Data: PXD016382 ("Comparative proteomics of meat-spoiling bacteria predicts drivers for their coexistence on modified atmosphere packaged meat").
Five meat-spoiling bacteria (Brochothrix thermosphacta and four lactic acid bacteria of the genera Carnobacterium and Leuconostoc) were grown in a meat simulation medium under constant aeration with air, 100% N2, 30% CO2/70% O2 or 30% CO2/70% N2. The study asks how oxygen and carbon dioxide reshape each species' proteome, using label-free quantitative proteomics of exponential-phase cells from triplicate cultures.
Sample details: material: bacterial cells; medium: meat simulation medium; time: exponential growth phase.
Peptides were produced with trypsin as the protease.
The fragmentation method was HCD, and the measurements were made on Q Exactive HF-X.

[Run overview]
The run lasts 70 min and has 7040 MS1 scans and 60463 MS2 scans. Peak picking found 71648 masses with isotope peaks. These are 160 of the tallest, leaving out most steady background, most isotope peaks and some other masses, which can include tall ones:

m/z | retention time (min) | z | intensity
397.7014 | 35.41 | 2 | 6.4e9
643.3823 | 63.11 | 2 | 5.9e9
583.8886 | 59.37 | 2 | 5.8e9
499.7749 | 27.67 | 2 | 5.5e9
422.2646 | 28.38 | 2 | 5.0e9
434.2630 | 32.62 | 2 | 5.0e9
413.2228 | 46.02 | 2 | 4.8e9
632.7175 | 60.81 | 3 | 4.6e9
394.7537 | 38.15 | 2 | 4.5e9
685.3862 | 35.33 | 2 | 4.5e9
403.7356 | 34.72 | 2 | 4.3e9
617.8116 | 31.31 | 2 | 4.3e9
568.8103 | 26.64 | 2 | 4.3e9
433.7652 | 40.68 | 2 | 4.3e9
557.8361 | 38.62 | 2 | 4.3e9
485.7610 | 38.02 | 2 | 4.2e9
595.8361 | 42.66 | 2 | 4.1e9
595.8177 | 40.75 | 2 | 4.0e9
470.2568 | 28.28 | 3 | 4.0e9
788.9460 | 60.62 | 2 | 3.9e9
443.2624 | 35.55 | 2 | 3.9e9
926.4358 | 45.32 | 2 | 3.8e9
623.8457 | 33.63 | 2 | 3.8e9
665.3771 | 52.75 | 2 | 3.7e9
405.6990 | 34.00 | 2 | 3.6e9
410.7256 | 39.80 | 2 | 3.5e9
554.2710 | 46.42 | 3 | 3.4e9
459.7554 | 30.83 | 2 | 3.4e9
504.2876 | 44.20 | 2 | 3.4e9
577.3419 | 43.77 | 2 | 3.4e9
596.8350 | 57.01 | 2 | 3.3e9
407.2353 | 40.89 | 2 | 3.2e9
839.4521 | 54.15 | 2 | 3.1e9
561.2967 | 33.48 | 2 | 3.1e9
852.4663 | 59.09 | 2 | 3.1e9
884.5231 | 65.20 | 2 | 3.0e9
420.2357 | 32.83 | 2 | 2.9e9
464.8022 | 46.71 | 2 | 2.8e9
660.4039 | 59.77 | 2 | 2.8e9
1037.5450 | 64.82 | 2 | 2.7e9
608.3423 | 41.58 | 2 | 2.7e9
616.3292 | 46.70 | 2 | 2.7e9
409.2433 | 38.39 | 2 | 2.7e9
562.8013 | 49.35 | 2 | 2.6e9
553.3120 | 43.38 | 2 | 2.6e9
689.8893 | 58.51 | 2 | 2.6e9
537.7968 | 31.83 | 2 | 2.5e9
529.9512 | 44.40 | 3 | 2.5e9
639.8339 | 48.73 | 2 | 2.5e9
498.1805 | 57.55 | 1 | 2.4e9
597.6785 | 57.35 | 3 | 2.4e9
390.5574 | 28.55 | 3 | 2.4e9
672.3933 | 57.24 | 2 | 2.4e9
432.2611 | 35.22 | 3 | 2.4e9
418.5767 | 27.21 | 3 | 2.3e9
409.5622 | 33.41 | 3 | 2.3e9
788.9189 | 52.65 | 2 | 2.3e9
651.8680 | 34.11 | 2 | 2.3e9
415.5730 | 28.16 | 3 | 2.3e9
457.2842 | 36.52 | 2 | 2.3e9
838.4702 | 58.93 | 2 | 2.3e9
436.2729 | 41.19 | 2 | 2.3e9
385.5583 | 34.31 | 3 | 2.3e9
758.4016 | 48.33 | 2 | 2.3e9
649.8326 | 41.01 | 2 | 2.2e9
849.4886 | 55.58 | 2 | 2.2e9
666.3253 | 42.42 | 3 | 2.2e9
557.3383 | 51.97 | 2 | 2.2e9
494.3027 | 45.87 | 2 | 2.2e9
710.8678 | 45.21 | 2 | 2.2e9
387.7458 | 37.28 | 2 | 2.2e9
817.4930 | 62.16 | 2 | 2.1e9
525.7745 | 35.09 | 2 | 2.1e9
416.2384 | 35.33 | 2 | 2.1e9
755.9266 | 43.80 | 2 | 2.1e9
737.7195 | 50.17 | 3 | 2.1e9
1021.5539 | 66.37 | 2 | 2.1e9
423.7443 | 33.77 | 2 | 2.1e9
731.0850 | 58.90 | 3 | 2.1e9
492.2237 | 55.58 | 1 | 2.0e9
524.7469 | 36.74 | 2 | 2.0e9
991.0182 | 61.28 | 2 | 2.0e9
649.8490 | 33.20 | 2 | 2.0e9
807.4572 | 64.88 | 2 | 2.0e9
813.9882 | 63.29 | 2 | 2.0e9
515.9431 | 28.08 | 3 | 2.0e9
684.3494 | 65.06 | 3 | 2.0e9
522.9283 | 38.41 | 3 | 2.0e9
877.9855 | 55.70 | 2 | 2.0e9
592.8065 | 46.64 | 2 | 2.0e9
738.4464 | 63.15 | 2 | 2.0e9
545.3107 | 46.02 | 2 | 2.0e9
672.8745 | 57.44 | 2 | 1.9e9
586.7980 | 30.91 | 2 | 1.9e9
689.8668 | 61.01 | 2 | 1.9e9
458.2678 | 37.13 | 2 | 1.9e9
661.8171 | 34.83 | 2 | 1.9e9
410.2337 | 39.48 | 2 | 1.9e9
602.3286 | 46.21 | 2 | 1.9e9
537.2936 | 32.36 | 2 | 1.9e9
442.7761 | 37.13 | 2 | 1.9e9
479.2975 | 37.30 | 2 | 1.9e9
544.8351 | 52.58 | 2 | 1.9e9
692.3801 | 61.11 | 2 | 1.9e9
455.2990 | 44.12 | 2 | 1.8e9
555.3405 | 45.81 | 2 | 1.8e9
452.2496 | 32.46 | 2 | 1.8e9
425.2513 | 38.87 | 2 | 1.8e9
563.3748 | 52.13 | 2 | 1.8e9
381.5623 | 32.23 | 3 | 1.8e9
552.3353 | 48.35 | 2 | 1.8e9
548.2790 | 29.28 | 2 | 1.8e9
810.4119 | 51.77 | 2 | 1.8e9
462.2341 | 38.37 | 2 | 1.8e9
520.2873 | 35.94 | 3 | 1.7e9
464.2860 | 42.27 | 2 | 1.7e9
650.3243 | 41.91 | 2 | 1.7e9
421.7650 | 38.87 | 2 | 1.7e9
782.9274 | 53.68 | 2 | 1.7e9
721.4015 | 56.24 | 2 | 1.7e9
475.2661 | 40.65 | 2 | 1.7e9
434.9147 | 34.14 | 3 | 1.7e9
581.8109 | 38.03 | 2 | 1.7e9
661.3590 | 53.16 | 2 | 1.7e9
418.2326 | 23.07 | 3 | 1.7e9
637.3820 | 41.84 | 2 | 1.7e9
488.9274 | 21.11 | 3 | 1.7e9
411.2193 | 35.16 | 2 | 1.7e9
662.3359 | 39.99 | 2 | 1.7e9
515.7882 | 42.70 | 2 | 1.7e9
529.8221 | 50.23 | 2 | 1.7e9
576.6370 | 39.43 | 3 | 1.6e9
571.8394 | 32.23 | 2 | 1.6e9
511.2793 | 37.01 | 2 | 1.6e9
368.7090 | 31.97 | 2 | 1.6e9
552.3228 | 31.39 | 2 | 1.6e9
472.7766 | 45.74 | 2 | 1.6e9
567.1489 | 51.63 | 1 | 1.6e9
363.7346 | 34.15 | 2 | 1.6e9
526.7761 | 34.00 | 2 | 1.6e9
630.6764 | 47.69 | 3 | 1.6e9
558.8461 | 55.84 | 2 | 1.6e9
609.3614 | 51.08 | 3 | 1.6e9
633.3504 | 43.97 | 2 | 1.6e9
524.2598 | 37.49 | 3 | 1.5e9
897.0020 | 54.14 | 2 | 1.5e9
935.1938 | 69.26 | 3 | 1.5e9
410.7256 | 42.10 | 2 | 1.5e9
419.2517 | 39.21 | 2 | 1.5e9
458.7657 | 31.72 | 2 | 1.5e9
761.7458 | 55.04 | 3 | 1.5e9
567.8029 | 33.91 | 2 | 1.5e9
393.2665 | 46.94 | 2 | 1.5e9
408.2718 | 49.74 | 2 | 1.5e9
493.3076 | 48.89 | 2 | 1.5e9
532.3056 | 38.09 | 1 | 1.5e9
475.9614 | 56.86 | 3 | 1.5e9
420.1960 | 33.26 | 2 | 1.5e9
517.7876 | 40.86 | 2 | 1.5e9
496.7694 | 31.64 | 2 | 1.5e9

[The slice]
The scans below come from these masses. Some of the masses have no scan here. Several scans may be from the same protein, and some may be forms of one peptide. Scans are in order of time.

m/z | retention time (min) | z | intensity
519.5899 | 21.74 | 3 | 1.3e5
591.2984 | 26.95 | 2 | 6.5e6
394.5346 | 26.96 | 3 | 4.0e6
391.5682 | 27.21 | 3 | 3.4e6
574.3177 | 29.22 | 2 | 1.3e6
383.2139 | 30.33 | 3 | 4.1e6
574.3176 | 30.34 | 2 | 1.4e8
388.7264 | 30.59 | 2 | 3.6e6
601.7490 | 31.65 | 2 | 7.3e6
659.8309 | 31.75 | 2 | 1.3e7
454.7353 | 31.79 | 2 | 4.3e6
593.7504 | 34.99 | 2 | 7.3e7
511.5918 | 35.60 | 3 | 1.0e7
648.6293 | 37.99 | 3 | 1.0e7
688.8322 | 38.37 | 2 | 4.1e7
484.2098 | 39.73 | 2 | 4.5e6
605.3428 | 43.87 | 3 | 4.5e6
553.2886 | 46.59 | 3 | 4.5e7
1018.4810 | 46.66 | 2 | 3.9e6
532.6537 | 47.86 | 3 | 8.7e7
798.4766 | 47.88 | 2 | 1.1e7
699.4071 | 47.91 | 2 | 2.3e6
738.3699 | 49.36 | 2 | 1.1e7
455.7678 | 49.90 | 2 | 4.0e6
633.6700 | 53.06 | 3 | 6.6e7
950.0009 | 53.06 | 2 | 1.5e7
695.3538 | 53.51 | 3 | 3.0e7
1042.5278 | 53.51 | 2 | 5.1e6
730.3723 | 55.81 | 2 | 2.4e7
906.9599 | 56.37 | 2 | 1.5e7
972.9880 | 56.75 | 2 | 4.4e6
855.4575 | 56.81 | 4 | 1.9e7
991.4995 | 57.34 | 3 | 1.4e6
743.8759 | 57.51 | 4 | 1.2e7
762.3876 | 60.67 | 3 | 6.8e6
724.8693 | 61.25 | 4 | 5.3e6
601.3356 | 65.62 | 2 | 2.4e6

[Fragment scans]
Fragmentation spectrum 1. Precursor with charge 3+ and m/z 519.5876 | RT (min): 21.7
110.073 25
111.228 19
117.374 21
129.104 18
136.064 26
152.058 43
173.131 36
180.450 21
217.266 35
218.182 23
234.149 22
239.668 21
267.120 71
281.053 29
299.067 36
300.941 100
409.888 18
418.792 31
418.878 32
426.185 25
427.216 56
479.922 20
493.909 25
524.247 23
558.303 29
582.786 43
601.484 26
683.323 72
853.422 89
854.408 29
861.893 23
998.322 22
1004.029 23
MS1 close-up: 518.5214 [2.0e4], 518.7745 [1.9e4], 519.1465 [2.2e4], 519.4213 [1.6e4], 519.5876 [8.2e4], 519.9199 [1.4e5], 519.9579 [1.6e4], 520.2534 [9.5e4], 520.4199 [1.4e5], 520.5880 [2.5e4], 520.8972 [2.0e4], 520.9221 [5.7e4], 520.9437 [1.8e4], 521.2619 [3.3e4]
Interpretation: no reliable match

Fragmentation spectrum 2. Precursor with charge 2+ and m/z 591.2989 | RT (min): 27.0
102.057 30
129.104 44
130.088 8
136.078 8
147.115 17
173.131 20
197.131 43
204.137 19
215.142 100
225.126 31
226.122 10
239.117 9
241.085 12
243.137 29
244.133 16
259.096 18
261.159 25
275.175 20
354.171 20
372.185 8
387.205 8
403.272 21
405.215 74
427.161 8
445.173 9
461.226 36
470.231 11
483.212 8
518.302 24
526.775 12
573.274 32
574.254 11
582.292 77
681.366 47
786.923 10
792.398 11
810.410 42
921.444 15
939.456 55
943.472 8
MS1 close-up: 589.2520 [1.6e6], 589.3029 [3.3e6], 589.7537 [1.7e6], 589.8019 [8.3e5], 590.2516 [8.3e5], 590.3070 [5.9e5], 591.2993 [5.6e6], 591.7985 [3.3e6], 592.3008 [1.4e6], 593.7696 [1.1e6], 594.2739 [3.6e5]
Interpretation: ELEEYDKAGK [99%]
Protein: Uncharacterized protein (CNY62_09895, A0A1D2KBA2)
Fragment assignments: 147.115: y1, 204.137: y2, 275.175: y3, 403.272: y4, 518.302: y5, 681.366: y6, 810.410: y7, 939.456: y8, 470.231: y8²⁺, 526.775: y9²⁺, 243.137: b2, 372.185: b3, 129.104: y1-H2O, 130.088: y1-NH3, 792.398: y7-H2O, 921.444: y8-H2O, 461.226: y8-H2O²⁺, 225.126: b2-H2O, 354.171: b3-H2O, 483.212: b4-H2O, 102.057: a1, 215.142: a2, 582.292: p-H2O²⁺, 241.085: internal EE-H2O, 244.133: internal DK, 259.096: internal EE, 136.078: imm Y

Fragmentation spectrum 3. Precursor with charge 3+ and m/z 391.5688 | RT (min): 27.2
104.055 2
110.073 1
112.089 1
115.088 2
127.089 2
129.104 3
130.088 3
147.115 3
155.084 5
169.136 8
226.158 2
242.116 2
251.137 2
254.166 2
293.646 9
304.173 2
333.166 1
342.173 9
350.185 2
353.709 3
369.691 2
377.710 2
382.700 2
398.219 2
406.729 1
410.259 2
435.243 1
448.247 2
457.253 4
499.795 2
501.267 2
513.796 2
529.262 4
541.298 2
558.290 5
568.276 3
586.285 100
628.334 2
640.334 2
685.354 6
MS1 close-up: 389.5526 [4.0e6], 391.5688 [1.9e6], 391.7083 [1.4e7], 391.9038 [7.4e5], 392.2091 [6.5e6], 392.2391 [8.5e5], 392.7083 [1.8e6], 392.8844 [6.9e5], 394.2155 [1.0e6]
Interpretation: RREEQLTLK [90%]
Protein: Membrane protein insertase YidC (oxaAA, A0A2X0SB37)
Fragment assignments: 147.115: y1, 350.185: b5²⁺, 406.729: b6²⁺, 457.253: b7²⁺, 513.796: b8²⁺, 129.104: y1-H2O, 130.088: y1-NH3, 499.795: y8-H2O²⁺, 398.219: b6-NH3²⁺, 448.247: b7-H2O²⁺, 112.089: imm R-NH3

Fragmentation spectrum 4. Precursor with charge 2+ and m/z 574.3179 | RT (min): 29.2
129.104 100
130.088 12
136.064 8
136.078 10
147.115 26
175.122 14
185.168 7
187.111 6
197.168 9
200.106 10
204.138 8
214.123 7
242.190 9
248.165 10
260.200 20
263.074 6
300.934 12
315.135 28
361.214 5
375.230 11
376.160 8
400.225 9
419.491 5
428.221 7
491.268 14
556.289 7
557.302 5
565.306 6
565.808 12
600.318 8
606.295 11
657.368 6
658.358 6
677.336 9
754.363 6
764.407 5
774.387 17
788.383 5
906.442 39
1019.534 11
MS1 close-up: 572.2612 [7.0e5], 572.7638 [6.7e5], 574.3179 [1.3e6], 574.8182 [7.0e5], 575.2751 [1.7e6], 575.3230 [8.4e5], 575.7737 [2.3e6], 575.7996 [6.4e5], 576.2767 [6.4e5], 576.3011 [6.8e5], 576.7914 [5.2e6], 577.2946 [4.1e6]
Interpretation: KITQADGWTK [99%]
Protein: DNA-binding protein (BTBSAS_100025, A0A291BV87)
Fragment assignments: 147.115: y1, 248.165: y2, 491.268: y4, 606.295: y5, 677.336: y6, 906.442: y8, 1019.534: y9, 242.190: b2, 657.368: b6, 129.104: y1-H2O, 130.088: y1-NH3, 565.808: p-NH3²⁺, 315.135: internal QAD

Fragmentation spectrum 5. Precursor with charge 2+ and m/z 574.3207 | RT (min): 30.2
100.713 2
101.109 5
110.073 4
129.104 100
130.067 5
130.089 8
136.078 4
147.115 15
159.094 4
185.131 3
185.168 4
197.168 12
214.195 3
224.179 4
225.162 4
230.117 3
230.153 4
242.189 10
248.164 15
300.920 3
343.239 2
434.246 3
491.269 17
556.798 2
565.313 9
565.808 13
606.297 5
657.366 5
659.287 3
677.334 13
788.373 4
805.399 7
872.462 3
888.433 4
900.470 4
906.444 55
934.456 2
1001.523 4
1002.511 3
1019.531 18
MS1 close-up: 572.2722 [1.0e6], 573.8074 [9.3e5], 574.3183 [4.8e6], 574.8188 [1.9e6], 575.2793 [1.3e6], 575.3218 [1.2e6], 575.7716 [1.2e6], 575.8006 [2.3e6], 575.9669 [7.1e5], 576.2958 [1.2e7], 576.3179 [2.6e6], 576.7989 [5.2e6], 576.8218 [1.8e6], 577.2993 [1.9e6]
The same precursor as scan 4. Recurring here: that scan's b6, y1, y2, y4, y5, y6, y8 and y9.
Interpretation: KITQADGWTK [90%]
Protein: DNA-binding protein (BTBSAS_100025, A0A291BV87)
Fragment assignments: 147.115: y1, 248.164: y2, 434.246: y3, 491.269: y4, 606.297: y5, 677.334: y6, 805.399: y7, 906.444: y8, 1019.531: y9, 242.189: b2, 343.239: b3, 657.366: b6, 900.470: b8, 1001.523: b9, 129.104: y1-H2O, 130.089: y1-NH3, 230.153: y2-H2O, 788.373: y7-NH3, 888.433: y8-H2O, 1002.511: y9-NH3, 224.179: b2-H2O, 225.162: b2-NH3, 101.109: a1, 214.195: a2, 565.313: p-H2O²⁺, 565.808: p-NH3²⁺, 230.117: internal TQ, 159.094: imm W

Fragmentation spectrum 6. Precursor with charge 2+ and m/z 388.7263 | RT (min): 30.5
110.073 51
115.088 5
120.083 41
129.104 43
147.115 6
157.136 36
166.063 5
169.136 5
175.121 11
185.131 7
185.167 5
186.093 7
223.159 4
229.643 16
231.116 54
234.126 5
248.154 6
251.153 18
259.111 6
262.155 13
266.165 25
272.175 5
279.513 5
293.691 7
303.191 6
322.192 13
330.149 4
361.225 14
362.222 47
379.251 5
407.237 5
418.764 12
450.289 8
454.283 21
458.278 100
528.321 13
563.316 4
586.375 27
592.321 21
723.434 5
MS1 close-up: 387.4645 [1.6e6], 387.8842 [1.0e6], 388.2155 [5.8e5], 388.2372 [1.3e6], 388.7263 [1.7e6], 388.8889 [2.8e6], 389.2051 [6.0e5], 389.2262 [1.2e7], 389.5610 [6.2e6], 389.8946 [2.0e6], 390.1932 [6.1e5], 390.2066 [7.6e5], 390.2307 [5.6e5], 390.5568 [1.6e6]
Interpretation: ALGQLM[Oxidation]K [90%]
Protein: DNA-binding protein (BTBSAS_100025, A0A291BV87)
Fragment assignments: 147.115: y1, 407.237: y3, 592.321: y5, 185.131: b2, 157.136: a2

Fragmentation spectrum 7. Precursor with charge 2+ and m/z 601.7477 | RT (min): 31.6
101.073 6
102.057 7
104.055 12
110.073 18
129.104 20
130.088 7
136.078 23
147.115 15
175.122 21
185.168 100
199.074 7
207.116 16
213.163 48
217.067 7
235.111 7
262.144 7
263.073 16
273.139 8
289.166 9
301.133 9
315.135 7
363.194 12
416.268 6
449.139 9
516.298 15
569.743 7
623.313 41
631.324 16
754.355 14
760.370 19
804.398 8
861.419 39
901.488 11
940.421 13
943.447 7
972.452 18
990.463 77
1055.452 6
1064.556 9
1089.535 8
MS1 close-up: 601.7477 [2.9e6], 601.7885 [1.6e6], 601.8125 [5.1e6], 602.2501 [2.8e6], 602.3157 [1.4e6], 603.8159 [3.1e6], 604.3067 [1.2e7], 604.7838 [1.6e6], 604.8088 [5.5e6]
Interpretation: M[Oxidation]DGEMPYTDK [99%]
Protein: DNA-binding protein (BTBSAS_100025, A0A291BV87)
Fragment assignments: 147.115: y1, 262.144: y2, 363.194: y3, 623.313: y5, 754.355: y6, 940.421: y8, 1055.452: y9, 263.073: b2, 449.139: b4, 129.104: y1-H2O, 130.088: y1-NH3, 199.074: b2-CH4SO, 102.057: imm E, 104.055: imm M, 136.078: imm Y

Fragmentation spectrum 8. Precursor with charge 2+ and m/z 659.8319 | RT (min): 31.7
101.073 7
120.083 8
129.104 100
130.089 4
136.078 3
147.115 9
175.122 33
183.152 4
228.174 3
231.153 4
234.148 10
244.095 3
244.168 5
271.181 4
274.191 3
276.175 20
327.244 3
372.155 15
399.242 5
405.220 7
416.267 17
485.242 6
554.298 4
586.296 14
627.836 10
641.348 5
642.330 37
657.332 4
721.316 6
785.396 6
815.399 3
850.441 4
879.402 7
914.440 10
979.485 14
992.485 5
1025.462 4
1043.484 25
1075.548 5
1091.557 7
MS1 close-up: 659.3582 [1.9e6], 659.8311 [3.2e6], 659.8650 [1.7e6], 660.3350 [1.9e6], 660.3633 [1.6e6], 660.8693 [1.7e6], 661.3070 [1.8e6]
Interpretation: FKEEYVAYNR [98%]
Protein: Uncharacterized protein (CNY62_00960, A0A291BUT3)
Fragment assignments: 175.122: y1, 785.396: y6, 914.440: y7, 1043.484: y8, 586.296: y9²⁺, 276.175: b2, 405.220: b3, 1025.462: y8-H2O, 120.083: imm F, 136.078: imm Y

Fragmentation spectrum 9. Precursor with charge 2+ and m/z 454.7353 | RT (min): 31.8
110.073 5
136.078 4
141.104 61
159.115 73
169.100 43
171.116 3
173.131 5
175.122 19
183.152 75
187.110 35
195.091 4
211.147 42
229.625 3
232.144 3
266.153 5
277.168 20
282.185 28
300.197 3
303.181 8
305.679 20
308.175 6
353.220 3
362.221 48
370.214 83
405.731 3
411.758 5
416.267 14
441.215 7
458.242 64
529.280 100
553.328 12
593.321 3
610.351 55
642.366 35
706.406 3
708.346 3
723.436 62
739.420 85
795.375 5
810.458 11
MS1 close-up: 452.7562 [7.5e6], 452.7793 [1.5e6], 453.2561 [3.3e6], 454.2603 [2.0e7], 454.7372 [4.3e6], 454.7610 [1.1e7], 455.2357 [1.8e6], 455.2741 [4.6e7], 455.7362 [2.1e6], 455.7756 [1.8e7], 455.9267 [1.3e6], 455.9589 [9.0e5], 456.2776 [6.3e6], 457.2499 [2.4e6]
Interpretation: LGEYVN[Deamidated]GR [25%]
Protein: DNA-binding protein (BTBSAS_100025, A0A291BV87), if the peptide is right
Fragment assignments: 175.122: y1, 232.144: y2, 795.375: y7, 171.116: b2, 136.078: imm Y

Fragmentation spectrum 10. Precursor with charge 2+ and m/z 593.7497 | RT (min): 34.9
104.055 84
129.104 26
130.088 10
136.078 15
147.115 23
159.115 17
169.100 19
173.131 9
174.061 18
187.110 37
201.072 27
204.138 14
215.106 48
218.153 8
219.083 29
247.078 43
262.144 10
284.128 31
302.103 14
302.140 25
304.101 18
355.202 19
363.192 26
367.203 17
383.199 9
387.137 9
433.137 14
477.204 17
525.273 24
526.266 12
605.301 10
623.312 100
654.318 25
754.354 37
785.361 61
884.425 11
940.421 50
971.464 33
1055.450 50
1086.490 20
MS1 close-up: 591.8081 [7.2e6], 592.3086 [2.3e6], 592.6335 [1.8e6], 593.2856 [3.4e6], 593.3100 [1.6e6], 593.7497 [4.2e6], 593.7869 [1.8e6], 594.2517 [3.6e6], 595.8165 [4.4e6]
Against scan 7, this peptide measures about 16.00 Da lighter. Shared peaks include that scan's y1, y2, y3, y5, y6, y8 and y9. Shifted by that mass: scan 7's b2 to 247.078.
Interpretation: MDGEMPYTDK [99%]
Protein: DNA-binding protein (BTBSAS_100025, A0A291BV87)
Fragment assignments: 147.115: y1, 262.144: y2, 363.192: y3, 623.312: y5, 754.354: y6, 940.421: y8, 1055.450: y9, 247.078: b2, 304.101: b3, 129.104: y1-H2O, 130.088: y1-NH3, 605.301: y5-H2O, 219.083: a2, 302.103: internal DGE, 477.204: internal PYTD, 104.055: imm M, 136.078: imm Y
Probably co-isolated: VDSVMEGTYGK (2+, m/z 593.29): 204.138: y2, 215.106: b2, 302.140: b3, 367.203: y3, 525.273: y5, 654.318: y6, 785.361: y7, 884.425: y8, 971.464: y9, 1086.490: y10

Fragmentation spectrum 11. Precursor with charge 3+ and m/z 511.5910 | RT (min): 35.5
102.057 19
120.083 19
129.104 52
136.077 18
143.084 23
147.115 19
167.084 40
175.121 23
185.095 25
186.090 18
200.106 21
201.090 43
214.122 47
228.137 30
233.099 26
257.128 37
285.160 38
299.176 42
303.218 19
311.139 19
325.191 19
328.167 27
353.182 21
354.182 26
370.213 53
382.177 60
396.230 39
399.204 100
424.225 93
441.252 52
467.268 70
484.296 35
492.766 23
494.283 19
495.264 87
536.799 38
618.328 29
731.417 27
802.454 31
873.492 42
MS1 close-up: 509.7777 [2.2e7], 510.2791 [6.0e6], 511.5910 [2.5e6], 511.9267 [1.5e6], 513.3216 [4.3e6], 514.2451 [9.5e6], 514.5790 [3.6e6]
Interpretation: EMAEAQAALDAEKR [99%]
Protein: Membrane protein insertase YidC (oxaAA, A0A2X0SB37)
Fragment assignments: 175.121: y1, 303.218: y2, 618.328: y5, 731.417: y6, 802.454: y7, 873.492: y8, 536.799: y10²⁺, 492.766: y9-NH3²⁺, 102.057: a1, 233.099: a2

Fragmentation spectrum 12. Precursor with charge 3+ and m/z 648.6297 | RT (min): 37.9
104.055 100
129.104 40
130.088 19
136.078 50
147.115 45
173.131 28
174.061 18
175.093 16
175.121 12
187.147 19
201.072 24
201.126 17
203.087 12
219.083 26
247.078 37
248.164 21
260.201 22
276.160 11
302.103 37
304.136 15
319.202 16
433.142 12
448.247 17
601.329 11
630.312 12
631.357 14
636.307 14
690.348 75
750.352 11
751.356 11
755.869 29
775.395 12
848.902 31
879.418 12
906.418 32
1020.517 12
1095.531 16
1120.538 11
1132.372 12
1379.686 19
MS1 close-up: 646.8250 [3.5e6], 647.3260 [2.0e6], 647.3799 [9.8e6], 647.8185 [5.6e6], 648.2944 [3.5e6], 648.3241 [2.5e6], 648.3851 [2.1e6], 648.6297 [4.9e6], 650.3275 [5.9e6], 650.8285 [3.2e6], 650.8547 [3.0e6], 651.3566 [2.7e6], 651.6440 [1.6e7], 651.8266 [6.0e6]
Interpretation: MDGEMPYTDKSSPDEIK picked at isotope +1 [99%]
Protein: DNA-binding protein (BTBSAS_100025, A0A291BV87)
Fragment assignments: 147.115: y1, 260.201: y2, 601.329: y5, 775.395: y7, 1379.686: y12, 690.348: y12²⁺, 755.869: y13²⁺, 848.902: y15²⁺, 906.418: y16²⁺, 247.078: b2, 433.142: b4, 129.104: y1-H2O, 130.088: y1-NH3, 219.083: a2, 302.103: internal DGE, 104.055: imm M, 136.078: imm Y

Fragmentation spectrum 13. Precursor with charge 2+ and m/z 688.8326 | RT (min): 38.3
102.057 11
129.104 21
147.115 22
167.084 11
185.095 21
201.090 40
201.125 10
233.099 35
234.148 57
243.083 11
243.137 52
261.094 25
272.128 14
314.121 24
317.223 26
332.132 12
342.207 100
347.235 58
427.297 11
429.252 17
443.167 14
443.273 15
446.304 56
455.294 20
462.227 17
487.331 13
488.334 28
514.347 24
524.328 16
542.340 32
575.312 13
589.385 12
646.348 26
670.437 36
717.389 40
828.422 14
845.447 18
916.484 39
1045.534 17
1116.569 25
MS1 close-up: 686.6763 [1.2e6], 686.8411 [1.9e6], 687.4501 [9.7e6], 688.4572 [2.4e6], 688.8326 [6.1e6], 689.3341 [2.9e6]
Against scan 11, the neutral mass is about 156.10 Da lighter. Shifted by that mass: that scan's y2 to 147.115 (y1 here), y5 to 462.227 (y4 here), y6 to 575.312 (y5 here), y7 to 646.348 (y6 here), y8 to 717.389 (y7 here).
Interpretation: EMAEAQAALDAEK [99%]
Protein: Membrane protein insertase YidC (oxaAA, A0A2X0SB37)
Fragment assignments: 147.115: y1, 462.227: y4, 575.312: y5, 646.348: y6, 717.389: y7, 845.447: y8, 916.484: y9, 1045.534: y10, 1116.569: y11, 261.094: b2, 332.132: b3, 129.104: y1-H2O, 828.422: y8-NH3, 243.083: b2-H2O, 314.121: b3-H2O, 443.167: b4-H2O, 102.057: a1, 233.099: a2, 272.128: internal AEA

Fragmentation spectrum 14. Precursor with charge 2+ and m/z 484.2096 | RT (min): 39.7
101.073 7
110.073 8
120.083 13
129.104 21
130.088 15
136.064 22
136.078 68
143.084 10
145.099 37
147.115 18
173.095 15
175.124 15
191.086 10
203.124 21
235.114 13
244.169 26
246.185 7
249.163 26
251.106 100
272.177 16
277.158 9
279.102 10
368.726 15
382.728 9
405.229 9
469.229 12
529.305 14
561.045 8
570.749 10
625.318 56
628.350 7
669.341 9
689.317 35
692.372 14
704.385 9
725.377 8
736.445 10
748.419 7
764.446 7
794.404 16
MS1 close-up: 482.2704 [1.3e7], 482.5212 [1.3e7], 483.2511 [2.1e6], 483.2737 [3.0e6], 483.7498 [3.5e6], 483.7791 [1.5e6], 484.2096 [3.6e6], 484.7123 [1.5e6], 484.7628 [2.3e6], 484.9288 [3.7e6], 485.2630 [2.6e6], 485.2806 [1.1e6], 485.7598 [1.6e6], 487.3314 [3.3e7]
Interpretation: DYGYFM[Oxidation]R [85%]
Protein: Uncharacterized protein (CNY62_09895, A0A1D2KBA2)
Fragment assignments: 469.229: y3, 689.317: y5, 279.102: b2, 251.106: a2, 120.083: imm F, 136.078: imm Y

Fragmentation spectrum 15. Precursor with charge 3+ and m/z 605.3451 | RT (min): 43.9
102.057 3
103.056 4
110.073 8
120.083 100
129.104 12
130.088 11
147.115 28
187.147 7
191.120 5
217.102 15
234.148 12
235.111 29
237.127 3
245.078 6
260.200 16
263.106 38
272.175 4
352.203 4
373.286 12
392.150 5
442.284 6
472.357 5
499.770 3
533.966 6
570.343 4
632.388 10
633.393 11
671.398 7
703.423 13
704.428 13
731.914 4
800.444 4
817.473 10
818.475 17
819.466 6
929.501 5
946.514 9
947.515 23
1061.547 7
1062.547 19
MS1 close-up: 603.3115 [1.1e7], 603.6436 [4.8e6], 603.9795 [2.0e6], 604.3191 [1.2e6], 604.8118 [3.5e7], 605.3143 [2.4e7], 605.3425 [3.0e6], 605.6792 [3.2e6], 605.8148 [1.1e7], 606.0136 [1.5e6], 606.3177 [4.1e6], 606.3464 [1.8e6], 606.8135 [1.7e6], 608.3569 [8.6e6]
Interpretation: TLHGPNHLQLIQLDSK [90%]
Protein: DUF2087 domain-containing protein (CNY62_00395, A0A1D2LYK4)
Fragment assignments: 147.115: y1, 234.148: y2, 731.914: y13²⁺, 800.444: y14²⁺, 533.966: y14³⁺, 352.203: b3, 499.770: b9²⁺, 129.104: y1-H2O, 130.088: y1-NH3, 187.147: a2, 110.073: imm H
Probably co-isolated: FDENAC[Carbamidomethyl]VIIK (2+, m/z 604.81): 260.200: y2, 263.106: b2, 373.286: y3, 392.150: b3, 472.357: y4, 632.388: y5, 703.423: y6, 817.473: y7, 946.514: y8, 1061.547: y9

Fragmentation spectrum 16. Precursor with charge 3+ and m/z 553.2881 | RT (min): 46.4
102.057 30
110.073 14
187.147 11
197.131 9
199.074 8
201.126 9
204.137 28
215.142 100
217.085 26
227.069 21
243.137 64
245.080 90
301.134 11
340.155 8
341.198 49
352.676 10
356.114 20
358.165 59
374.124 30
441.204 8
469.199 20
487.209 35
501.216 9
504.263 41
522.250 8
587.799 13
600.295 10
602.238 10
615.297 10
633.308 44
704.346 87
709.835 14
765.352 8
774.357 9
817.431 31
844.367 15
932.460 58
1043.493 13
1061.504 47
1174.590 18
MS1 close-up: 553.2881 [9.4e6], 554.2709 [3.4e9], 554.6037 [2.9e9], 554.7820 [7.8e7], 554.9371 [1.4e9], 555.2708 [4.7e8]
Interpretation: no peptide assigned

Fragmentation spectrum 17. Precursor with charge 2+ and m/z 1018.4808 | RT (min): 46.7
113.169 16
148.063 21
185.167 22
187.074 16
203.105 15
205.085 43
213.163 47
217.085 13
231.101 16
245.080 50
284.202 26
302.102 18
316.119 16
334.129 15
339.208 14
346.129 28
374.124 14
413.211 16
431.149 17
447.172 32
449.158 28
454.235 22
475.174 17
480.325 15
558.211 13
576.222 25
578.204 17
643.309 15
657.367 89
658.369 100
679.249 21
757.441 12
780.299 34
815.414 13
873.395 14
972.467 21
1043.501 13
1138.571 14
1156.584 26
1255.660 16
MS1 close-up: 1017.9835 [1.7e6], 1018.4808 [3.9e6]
Interpretation: LVAPVSETETEVTTEDEGE picked at isotope +1 [99%]
Protein: DNA-binding protein (BTBSAS_100025, A0A291BV87)
Fragment assignments: 148.063: y1, 205.085: y2, 334.129: y3, 449.158: y4, 578.204: y5, 679.249: y6, 780.299: y7, 213.163: b2, 284.202: b3, 480.325: b5, 1156.584: b11, 1255.660: b12, 187.074: y2-H2O, 316.119: y3-H2O, 431.149: y4-H2O, 1138.571: b11-H2O, 185.167: a2, 203.105: internal TT, 217.085: internal SE, 231.101: internal ET, 245.080: internal ED, 302.102: internal DEG, 346.129: internal TED, 374.124: internal EDE, 413.211: internal PVSE, 475.174: internal TEDE

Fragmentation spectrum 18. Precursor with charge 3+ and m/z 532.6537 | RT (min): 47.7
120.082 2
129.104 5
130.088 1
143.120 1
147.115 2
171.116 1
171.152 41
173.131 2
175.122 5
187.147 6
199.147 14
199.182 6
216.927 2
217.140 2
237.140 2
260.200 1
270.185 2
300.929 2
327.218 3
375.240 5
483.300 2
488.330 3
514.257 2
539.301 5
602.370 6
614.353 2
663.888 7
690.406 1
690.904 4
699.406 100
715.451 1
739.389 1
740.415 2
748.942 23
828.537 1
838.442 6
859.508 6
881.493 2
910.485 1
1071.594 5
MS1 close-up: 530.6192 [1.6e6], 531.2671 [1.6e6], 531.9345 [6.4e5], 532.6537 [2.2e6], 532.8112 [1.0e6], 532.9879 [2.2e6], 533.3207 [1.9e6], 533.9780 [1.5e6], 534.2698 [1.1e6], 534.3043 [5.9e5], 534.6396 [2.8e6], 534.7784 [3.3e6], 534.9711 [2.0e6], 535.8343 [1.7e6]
Interpretation: VVAVRPDGSLNISLR [99%]
Protein: DNA-binding protein (BTBSAS_100025, A0A291BV87)
Fragment assignments: 175.122: y1, 375.240: y3, 488.330: y4, 602.370: y5, 715.451: y6, 859.508: y8, 1071.594: y10, 614.353: y11²⁺, 663.888: y12²⁺, 699.406: y13²⁺, 748.942: y14²⁺, 199.147: b2, 270.185: b3, 881.493: b9, 690.406: y13-H2O²⁺, 171.152: a2, 143.120: internal VA-CO, 171.116: internal VA, 327.218: internal AVR

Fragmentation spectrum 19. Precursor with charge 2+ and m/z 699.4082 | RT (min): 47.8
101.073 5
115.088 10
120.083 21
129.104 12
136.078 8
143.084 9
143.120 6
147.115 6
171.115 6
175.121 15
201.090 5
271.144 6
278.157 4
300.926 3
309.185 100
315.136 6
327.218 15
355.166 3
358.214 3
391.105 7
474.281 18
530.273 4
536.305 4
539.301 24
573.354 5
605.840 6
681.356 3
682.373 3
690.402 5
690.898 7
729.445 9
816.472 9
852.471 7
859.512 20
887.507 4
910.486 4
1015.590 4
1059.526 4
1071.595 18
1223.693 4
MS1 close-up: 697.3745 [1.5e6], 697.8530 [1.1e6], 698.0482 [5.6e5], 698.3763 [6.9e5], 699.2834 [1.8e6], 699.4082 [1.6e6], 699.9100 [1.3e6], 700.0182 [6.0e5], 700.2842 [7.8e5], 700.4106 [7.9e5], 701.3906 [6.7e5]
Against scan 18, this peptide measures about 198.14 Da lighter. Shared peaks include that scan's y1, y8 and y10.
Interpretation: AVRPDGSLNISLR [85%]
Protein: DNA-binding protein (BTBSAS_100025, A0A291BV87)
Fragment assignments: 175.121: y1, 859.512: y8, 1071.595: y10, 536.305: y10²⁺, 171.115: b2, 327.218: b3, 539.301: b5, 910.486: b9, 1223.693: b12, 358.214: y3-NH3, 605.840: y11-NH3²⁺, 143.120: a2, 690.402: p-H2O²⁺, 690.898: p-NH3²⁺

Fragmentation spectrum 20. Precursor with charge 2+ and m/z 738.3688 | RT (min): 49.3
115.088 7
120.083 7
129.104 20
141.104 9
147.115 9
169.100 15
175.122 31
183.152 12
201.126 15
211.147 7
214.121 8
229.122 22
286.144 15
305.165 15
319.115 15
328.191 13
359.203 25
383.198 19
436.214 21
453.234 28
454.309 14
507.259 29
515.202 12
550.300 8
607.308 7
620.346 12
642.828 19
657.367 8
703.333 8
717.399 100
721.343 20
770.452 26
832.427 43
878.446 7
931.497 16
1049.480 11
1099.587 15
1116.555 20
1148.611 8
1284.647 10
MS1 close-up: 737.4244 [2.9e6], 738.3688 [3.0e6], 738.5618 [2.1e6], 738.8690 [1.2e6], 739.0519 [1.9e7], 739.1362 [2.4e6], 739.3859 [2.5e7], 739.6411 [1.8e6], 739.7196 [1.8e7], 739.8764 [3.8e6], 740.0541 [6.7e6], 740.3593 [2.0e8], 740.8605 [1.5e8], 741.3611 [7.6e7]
Interpretation: DIVVSM[Oxidation]DDMPPLK [50%]; or DIVVSMDDM[Oxidation]PPLK [40%]
Protein: DNA-binding protein (BTBSAS_100025, A0A291BV87)
Fragment assignments (best match): 147.115: y1, 454.309: y4, 1049.480: y9, 229.122: b2, 328.191: b3, 129.104: y1-H2O, 201.126: a2

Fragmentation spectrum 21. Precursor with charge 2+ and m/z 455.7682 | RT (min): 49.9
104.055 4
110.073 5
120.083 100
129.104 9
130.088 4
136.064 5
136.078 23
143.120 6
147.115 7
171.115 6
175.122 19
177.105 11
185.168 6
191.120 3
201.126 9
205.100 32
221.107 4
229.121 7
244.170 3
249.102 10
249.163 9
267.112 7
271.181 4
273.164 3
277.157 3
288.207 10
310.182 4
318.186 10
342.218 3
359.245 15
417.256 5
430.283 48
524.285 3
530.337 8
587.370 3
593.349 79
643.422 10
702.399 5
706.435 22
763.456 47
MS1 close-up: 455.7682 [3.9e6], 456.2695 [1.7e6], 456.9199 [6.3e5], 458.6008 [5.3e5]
Interpretation: FGLYAAIR [99%]
Protein: Membrane protein insertase YidC (oxaAA, A0A2X0SB37)
Fragment assignments: 175.122: y1, 288.207: y2, 359.245: y3, 430.283: y4, 593.349: y5, 706.435: y6, 763.456: y7, 205.100: b2, 318.186: b3, 271.181: y2-NH3, 342.218: y3-NH3, 177.105: a2, 143.120: internal GL-CO, 171.115: internal GL, 249.163: internal LY-CO, 277.157: internal LY, 120.083: imm F, 136.078: imm Y

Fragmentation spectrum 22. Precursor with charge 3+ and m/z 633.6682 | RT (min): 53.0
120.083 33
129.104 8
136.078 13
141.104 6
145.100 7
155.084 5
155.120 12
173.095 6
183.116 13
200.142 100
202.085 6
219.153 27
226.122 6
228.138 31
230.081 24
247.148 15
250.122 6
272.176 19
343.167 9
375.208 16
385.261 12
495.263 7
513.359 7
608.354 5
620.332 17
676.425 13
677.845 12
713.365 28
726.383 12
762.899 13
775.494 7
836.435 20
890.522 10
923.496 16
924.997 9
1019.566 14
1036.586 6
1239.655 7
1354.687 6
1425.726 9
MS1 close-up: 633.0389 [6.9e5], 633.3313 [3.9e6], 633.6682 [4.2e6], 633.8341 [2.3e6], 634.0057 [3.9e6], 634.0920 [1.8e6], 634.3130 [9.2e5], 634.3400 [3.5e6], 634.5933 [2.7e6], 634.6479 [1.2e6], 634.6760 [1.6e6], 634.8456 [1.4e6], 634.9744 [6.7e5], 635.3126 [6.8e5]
Interpretation: NIFVADGYEDVYKLPR [99%]
Protein: DNA-binding protein (BTBSAS_100025, A0A291BV87)
Fragment assignments: 272.176: y2, 385.261: y3, 513.359: y4, 676.425: y5, 775.494: y6, 890.522: y7, 1019.566: y8, 1239.655: y10, 620.332: y10²⁺, 1354.687: y11, 677.845: y11²⁺, 1425.726: y12, 713.365: y12²⁺, 762.899: y13²⁺, 836.435: y14²⁺, 228.138: b2, 375.208: b3, 200.142: a2, 219.153: internal FV-CO, 247.148: internal FV, 120.083: imm F, 136.078: imm Y
Probably co-isolated: NDIDSLLANYK (2+, m/z 633.33): 230.081: b2, 343.167: b3, 495.263: y4, 608.354: y5, 923.496: y8, 1036.586: y9

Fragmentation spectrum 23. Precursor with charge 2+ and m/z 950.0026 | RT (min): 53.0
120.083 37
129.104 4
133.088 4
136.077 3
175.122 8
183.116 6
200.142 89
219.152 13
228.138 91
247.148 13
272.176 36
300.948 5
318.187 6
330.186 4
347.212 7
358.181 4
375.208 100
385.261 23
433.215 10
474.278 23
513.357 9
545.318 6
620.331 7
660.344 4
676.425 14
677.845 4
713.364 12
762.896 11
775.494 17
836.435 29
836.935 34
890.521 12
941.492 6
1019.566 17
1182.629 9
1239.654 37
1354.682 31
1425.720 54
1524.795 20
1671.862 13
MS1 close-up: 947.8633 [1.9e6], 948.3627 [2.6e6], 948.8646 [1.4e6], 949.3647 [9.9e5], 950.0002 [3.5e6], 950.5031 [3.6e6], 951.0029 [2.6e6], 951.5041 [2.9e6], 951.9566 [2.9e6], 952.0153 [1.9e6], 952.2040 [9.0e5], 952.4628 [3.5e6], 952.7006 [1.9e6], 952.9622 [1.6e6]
The same neutral mass as scan 22, at another charge and at about the same time. The peaks in common include that scan's y10, y10²⁺, y11, y11²⁺, y12, y12²⁺, y13²⁺ and y14²⁺.
Interpretation: NIFVADGYEDVYKLPR [99%]
Protein: DNA-binding protein (BTBSAS_100025, A0A291BV87)
Fragment assignments: 175.122: y1, 272.176: y2, 385.261: y3, 513.357: y4, 676.425: y5, 775.494: y6, 890.521: y7, 1019.566: y8, 1182.629: y9, 1239.654: y10, 620.331: y10²⁺, 1354.682: y11, 677.845: y11²⁺, 1425.720: y12, 713.364: y12²⁺, 1524.795: y13, 762.896: y13²⁺, 1671.862: y14, 836.435: y14²⁺, 228.138: b2, 375.208: b3, 474.278: b4, 545.318: b5, 660.344: b6, 358.181: b3-NH3, 200.142: a2, 347.212: a3, 941.492: p-NH3²⁺, 219.152: internal FV-CO, 247.148: internal FV, 318.187: internal FVA, 433.215: internal FVAD, 120.083: imm F, 136.077: imm Y, 836.935: y14²⁺ M+1

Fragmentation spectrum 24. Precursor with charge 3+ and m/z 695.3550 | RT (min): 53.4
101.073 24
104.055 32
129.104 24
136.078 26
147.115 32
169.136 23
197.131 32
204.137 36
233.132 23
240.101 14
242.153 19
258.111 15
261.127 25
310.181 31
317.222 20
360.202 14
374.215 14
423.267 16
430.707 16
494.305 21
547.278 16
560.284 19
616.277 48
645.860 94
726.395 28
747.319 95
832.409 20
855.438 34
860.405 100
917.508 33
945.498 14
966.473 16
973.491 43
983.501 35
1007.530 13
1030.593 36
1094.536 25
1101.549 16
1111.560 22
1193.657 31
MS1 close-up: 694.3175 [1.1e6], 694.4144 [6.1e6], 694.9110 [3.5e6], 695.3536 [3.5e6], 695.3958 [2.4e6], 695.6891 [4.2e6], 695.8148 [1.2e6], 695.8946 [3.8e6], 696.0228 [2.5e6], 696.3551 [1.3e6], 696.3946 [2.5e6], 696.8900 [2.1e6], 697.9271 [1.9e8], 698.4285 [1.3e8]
Interpretation: DRDTQMLLQQETMALYK [99%]
Protein: Membrane protein insertase YidC (oxaAA, A0A2X0SB37)
Fragment assignments: 147.115: y1, 310.181: y2, 423.267: y3, 494.305: y4, 726.395: y6, 855.438: y7, 983.501: y8, 1111.560: y9, 616.277: b5, 747.319: b6, 860.405: b7, 430.707: b7²⁺, 973.491: b8, 1101.549: b9, 129.104: y1-H2O, 966.473: y8-NH3, 1094.536: y9-NH3, 547.278: y9-H2O²⁺, 832.409: a7, 945.498: a8, 240.101: internal QE-H2O, 242.153: internal LQ, 258.111: internal QE, 101.073: imm Q, 104.055: imm M, 136.078: imm Y

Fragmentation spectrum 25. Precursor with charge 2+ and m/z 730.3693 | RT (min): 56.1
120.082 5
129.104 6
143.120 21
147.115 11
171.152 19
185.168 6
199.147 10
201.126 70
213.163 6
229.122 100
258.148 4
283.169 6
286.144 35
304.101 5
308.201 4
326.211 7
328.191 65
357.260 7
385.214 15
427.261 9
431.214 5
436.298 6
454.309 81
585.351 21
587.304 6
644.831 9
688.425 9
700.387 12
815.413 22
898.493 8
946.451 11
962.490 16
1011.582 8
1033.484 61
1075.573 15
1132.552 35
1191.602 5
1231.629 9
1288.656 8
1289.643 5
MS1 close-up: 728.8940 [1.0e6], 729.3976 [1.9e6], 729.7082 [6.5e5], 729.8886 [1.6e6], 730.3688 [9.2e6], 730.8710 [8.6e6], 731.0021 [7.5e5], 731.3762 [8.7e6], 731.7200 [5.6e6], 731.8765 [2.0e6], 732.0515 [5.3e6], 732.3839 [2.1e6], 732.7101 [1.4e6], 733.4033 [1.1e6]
Interpretation: DIVVSMDDMPPLK [90%]
Protein: DNA-binding protein (BTBSAS_100025, A0A291BV87)
Fragment assignments: 147.115: y1, 454.309: y4, 585.351: y5, 700.387: y6, 815.413: y7, 946.451: y8, 1033.484: y9, 1132.552: y10, 1231.629: y11, 229.122: b2, 328.191: b3, 427.261: b4, 129.104: y1-H2O, 436.298: y4-H2O, 201.126: a2, 171.152: internal VV-CO, 185.168: internal IV-CO, 199.147: internal VV, 213.163: internal IV, 308.201: internal PPL
Probably co-isolated: GDLVLFDLGVM[Oxidation]HK (2+, m/z 730.40): 286.144: b3, 385.214: b4, 431.214: y3, 587.304: y5, 962.490: y8, 1075.573: y9

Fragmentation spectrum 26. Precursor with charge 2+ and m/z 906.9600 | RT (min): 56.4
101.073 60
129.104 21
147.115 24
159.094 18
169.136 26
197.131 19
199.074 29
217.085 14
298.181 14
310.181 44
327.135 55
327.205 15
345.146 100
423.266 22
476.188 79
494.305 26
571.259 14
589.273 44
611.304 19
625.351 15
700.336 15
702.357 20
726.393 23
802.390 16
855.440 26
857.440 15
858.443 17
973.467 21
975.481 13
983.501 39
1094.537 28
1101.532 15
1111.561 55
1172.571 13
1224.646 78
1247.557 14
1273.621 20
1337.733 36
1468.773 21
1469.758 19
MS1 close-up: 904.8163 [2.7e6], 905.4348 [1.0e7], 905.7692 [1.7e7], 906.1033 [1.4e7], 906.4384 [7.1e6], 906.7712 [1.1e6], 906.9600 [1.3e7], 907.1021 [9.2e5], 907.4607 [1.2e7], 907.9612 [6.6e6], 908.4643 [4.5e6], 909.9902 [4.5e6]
Compared with scan 24, this peptide measures about 271.14 Da lighter. Recurring here: scan 24's y1, y2, y3, y4, y6, y7, y8 and y9. Moved by the same mass: that scan's b5 to 345.146 (b3 here), b6 to 476.188 (b4 here), b7 to 589.273 (b5 here), b8 to 702.357 (b6 here).
Interpretation: DTQMLLQQETMALYK [99%]
Protein: Membrane protein insertase YidC (oxaAA, A0A2X0SB37)
Fragment assignments: 147.115: y1, 310.181: y2, 423.266: y3, 494.305: y4, 625.351: y5, 726.393: y6, 855.440: y7, 983.501: y8, 1111.561: y9, 1224.646: y10, 1337.733: y11, 1468.773: y12, 217.085: b2, 345.146: b3, 476.188: b4, 589.273: b5, 702.357: b6, 129.104: y1-H2O, 1094.537: y9-NH3, 199.074: b2-H2O, 327.135: b3-H2O, 571.259: b5-H2O, 101.073: imm Q

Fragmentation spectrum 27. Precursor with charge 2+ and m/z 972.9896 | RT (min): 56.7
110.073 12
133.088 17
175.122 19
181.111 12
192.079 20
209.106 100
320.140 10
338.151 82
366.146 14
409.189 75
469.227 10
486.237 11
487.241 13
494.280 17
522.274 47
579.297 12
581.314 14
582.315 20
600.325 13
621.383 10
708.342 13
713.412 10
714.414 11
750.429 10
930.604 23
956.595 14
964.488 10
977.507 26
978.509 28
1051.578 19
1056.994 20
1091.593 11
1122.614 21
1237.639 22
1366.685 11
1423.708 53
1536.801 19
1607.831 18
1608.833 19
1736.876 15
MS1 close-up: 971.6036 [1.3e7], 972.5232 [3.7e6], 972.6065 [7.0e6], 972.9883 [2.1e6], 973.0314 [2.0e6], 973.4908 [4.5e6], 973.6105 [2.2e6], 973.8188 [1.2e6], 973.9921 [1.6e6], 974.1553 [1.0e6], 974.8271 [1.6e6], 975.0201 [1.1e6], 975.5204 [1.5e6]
Interpretation: AHEALGEDAGMIEAYLVR [99%]
Protein: DNA-binding protein (BTBSAS_100025, A0A291BV87)
Fragment assignments: 175.122: y1, 621.383: y5, 750.429: y6, 1051.578: y9, 1122.614: y10, 1237.639: y11, 1366.685: y12, 1423.708: y13, 1536.801: y14, 1607.831: y15, 1736.876: y16, 209.106: b2, 338.151: b3, 409.189: b4, 522.274: b5, 579.297: b6, 708.342: b7, 320.140: b3-H2O, 181.111: a2, 494.280: a5, 110.073: imm H, 1608.833: y15 M+1

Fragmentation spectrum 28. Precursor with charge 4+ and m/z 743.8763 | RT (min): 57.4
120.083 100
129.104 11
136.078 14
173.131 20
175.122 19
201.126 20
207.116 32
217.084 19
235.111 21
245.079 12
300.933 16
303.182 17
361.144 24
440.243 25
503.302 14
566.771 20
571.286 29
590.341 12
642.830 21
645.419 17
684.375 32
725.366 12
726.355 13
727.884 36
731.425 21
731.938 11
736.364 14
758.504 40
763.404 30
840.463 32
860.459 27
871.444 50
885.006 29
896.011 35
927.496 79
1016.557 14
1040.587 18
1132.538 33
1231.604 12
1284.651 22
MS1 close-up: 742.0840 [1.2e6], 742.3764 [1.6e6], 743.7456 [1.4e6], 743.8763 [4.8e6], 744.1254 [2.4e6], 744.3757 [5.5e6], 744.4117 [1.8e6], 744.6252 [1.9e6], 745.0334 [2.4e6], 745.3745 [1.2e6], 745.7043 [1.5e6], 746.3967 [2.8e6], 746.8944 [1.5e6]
Interpretation: FSNAINHYNAVSEAGIDEISGVLMHQR [99%]
Protein: Uncharacterized protein (CNY62_09895, A0A1D2KBA2)
Fragment assignments: 175.122: y1, 303.182: y2, 440.243: y3, 571.286: y4, 684.375: y5, 840.463: y7, 927.496: y8, 1040.587: y9, 1284.651: y11, 642.830: y11²⁺, 727.884: y13²⁺, 763.404: y14²⁺, 871.444: y16²⁺, 235.111: b2, 1132.538: b10, 566.771: b10²⁺, 1231.604: b11, 207.116: a2, 173.131: internal IS-CO, 201.126: internal IS, 217.084: internal SE, 245.079: internal DE, 120.083: imm F, 136.078: imm Y

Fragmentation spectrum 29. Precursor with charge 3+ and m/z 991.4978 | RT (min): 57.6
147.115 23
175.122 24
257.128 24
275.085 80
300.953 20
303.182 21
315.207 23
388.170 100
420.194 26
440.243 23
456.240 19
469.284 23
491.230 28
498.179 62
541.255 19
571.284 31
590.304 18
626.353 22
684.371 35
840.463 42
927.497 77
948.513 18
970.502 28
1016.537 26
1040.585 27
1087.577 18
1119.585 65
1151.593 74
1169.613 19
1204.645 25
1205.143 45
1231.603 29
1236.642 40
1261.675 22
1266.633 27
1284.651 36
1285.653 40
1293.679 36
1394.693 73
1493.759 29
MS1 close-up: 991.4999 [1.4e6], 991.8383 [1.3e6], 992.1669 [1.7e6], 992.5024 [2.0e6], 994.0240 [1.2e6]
The same neutral mass as scan 28, in a different charge state and at about the same time. Recurring here: scan 28's y2, y3, y4, y5, y7, y8, y9 and y11.
Interpretation: FSNAINHYNAVSEAGIDEISGVLMHQR [90%]
Protein: Uncharacterized protein (CNY62_09895, A0A1D2KBA2)
Fragment assignments: 175.122: y1, 303.182: y2, 440.243: y3, 571.284: y4, 684.371: y5, 840.463: y7, 927.497: y8, 1040.585: y9, 1284.651: y11, 420.194: b4, 1231.603: b11, 1266.633: y11-H2O, 1285.653: y11 M+1

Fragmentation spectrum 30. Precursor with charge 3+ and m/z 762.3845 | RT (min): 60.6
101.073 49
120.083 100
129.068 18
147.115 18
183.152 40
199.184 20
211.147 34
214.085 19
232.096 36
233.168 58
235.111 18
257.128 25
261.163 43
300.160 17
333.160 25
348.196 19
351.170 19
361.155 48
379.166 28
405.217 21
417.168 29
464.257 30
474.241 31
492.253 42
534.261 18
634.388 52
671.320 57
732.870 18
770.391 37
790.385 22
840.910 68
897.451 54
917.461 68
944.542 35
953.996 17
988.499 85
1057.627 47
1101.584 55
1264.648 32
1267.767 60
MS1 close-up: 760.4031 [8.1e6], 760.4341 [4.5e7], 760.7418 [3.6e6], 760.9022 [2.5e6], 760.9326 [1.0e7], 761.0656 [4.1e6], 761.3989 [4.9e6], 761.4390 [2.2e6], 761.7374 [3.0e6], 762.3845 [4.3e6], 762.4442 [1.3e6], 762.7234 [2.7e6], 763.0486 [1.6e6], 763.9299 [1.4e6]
Interpretation: SGSFLITDEAYLAFVHETER [99%]
Protein: DNA-binding protein (BTBSAS_100025, A0A291BV87)
Fragment assignments: 405.217: y3, 534.261: y4, 671.320: y5, 770.391: y6, 917.461: y7, 988.499: y8, 1101.584: y9, 1264.648: y10, 732.870: y12²⁺, 790.385: y13²⁺, 840.910: y14²⁺, 897.451: y15²⁺, 953.996: y16²⁺, 232.096: b3, 379.166: b4, 492.253: b5, 214.085: b3-H2O, 361.155: b4-H2O, 474.241: b5-H2O, 351.170: a4, 464.257: a5, 233.168: internal FL-CO, 235.111: internal SF, 261.163: internal FL, 348.196: internal SFL, 417.168: internal TDEA, 120.083: imm F

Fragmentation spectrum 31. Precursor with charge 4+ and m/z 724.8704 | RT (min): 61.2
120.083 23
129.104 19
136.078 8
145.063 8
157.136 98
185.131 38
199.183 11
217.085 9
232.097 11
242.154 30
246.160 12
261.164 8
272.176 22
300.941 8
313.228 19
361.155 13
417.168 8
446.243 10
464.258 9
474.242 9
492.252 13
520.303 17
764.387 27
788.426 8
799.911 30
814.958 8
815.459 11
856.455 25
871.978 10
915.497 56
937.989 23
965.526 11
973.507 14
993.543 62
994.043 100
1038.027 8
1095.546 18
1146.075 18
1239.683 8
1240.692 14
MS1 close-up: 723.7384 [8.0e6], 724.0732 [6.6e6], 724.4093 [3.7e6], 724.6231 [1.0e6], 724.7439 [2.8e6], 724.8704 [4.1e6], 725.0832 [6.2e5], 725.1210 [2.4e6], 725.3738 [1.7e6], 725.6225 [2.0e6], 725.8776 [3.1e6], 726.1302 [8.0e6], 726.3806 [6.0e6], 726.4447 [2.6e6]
Interpretation: SGSFLITDEAYLAFVHETERDIEPR picked at isotope +1 [90%]
Protein: DNA-binding protein (BTBSAS_100025, A0A291BV87)
Fragment assignments: 272.176: y2, 764.387: y12²⁺, 799.911: y13²⁺, 856.455: y14²⁺, 937.989: y15²⁺, 973.507: y16²⁺, 1038.027: y17²⁺, 1095.546: y18²⁺, 1146.075: y19²⁺, 145.063: b2, 232.097: b3, 492.252: b5, 361.155: b4-H2O, 474.242: b5-H2O, 464.258: a5, 417.168: internal TDEA, 120.083: imm F, 136.078: imm Y

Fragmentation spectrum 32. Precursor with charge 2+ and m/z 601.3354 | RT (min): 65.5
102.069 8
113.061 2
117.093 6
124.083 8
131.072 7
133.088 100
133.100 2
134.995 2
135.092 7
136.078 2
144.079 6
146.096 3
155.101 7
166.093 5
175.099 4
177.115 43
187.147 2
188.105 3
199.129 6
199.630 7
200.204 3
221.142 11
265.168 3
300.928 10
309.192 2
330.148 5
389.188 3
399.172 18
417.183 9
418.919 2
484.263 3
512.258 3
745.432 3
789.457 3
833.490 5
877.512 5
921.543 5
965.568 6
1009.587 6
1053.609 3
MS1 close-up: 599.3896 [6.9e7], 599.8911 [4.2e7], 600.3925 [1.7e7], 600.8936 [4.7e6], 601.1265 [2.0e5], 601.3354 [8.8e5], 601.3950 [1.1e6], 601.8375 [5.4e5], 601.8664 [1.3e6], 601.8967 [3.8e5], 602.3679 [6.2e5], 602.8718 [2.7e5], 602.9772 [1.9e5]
Interpretation: not identified

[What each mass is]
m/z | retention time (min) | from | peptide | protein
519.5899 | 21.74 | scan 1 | unknown | -
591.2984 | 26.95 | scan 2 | ELEEYDKAGK | Uncharacterized protein (A0A1D2KBA2)
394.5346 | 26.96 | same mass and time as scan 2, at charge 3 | ELEEYDKAGK | Uncharacterized protein (A0A1D2KBA2)
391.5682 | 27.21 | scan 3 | RREEQLTLK | oxaAA
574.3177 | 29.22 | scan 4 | KITQADGWTK | DNA-binding protein (A0A291BV87)
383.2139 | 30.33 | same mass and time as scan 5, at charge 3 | KITQADGWTK | DNA-binding protein (A0A291BV87)
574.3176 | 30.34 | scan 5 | KITQADGWTK | DNA-binding protein (A0A291BV87)
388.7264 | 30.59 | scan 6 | ALGQLM[Oxidation]K | DNA-binding protein (A0A291BV87)
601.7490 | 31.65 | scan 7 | M[Oxidation]DGEMPYTDK | DNA-binding protein (A0A291BV87)
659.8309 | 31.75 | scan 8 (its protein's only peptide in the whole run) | FKEEYVAYNR | Uncharacterized protein (A0A291BUT3) (rests on one peptide)
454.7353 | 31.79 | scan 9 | LGEYVN[Deamidated]GR (only a guess) | DNA-binding protein (A0A291BV87), if the peptide is right
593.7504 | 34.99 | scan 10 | MDGEMPYTDK | DNA-binding protein (A0A291BV87)
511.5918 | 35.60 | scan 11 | EMAEAQAALDAEKR | oxaAA
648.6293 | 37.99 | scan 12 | MDGEMPYTDKSSPDEIK picked at isotope +1 | DNA-binding protein (A0A291BV87)
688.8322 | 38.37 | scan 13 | EMAEAQAALDAEK | oxaAA
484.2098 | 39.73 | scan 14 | DYGYFM[Oxidation]R | Uncharacterized protein (A0A1D2KBA2)
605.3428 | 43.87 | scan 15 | TLHGPNHLQLIQLDSK | DUF2087 domain-containing protein (A0A1D2LYK4)
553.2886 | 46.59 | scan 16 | unknown | -
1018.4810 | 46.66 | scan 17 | LVAPVSETETEVTTEDEGE picked at isotope +1 | DNA-binding protein (A0A291BV87)
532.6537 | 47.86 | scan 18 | VVAVRPDGSLNISLR | DNA-binding protein (A0A291BV87)
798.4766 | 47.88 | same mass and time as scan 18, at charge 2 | VVAVRPDGSLNISLR | DNA-binding protein (A0A291BV87)
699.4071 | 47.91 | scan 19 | AVRPDGSLNISLR | DNA-binding protein (A0A291BV87)
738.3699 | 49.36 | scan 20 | DIVVSM[Oxidation]DDMPPLK (site uncertain) | DNA-binding protein (A0A291BV87)
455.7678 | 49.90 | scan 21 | FGLYAAIR | oxaAA
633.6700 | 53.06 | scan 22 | NIFVADGYEDVYKLPR | DNA-binding protein (A0A291BV87)
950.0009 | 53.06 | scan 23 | NIFVADGYEDVYKLPR | DNA-binding protein (A0A291BV87)
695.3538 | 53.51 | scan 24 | DRDTQMLLQQETMALYK | oxaAA
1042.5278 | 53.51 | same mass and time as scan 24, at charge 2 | DRDTQMLLQQETMALYK | oxaAA
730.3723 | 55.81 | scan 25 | DIVVSMDDMPPLK | DNA-binding protein (A0A291BV87)
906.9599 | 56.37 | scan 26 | DTQMLLQQETMALYK | oxaAA
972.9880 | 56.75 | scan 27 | AHEALGEDAGMIEAYLVR | DNA-binding protein (A0A291BV87)
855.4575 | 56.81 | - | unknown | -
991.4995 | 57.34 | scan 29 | FSNAINHYNAVSEAGIDEISGVLMHQR | Uncharacterized protein (A0A1D2KBA2)
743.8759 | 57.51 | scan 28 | FSNAINHYNAVSEAGIDEISGVLMHQR | Uncharacterized protein (A0A1D2KBA2)
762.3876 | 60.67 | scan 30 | SGSFLITDEAYLAFVHETER | DNA-binding protein (A0A291BV87)
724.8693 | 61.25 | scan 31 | SGSFLITDEAYLAFVHETERDIEPR picked at isotope +1 | DNA-binding protein (A0A291BV87)
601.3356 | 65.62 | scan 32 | unknown | -

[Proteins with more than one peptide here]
- Scans 2, 14, 28 and 29: 3 peptides of Uncharacterized protein (CNY62_09895, A0A1D2KBA2). These scans cover residues 150-176, 353-362 and 380-386 of its 422 residues.
- Scans 3, 11, 13, 21, 24 and 26: 6 peptides of Membrane protein insertase YidC (oxaAA, A0A2X0SB37). These scans cover residues 112-128, 149-156 and 259-280 of its 295 residues.
- Scans 4, 5, 6, 7, 10, 12, 17, 18, 19, 20, 22, 23, 25, 27, 30 and 31: 12 peptides of DNA-binding protein (BTBSAS_100025, A0A291BV87). These scans cover residues 25-40, 104-116, 174-198, 207-221, 224-258, 271-277 and 280-308 of its 308 residues. Scan 9 may belong here too.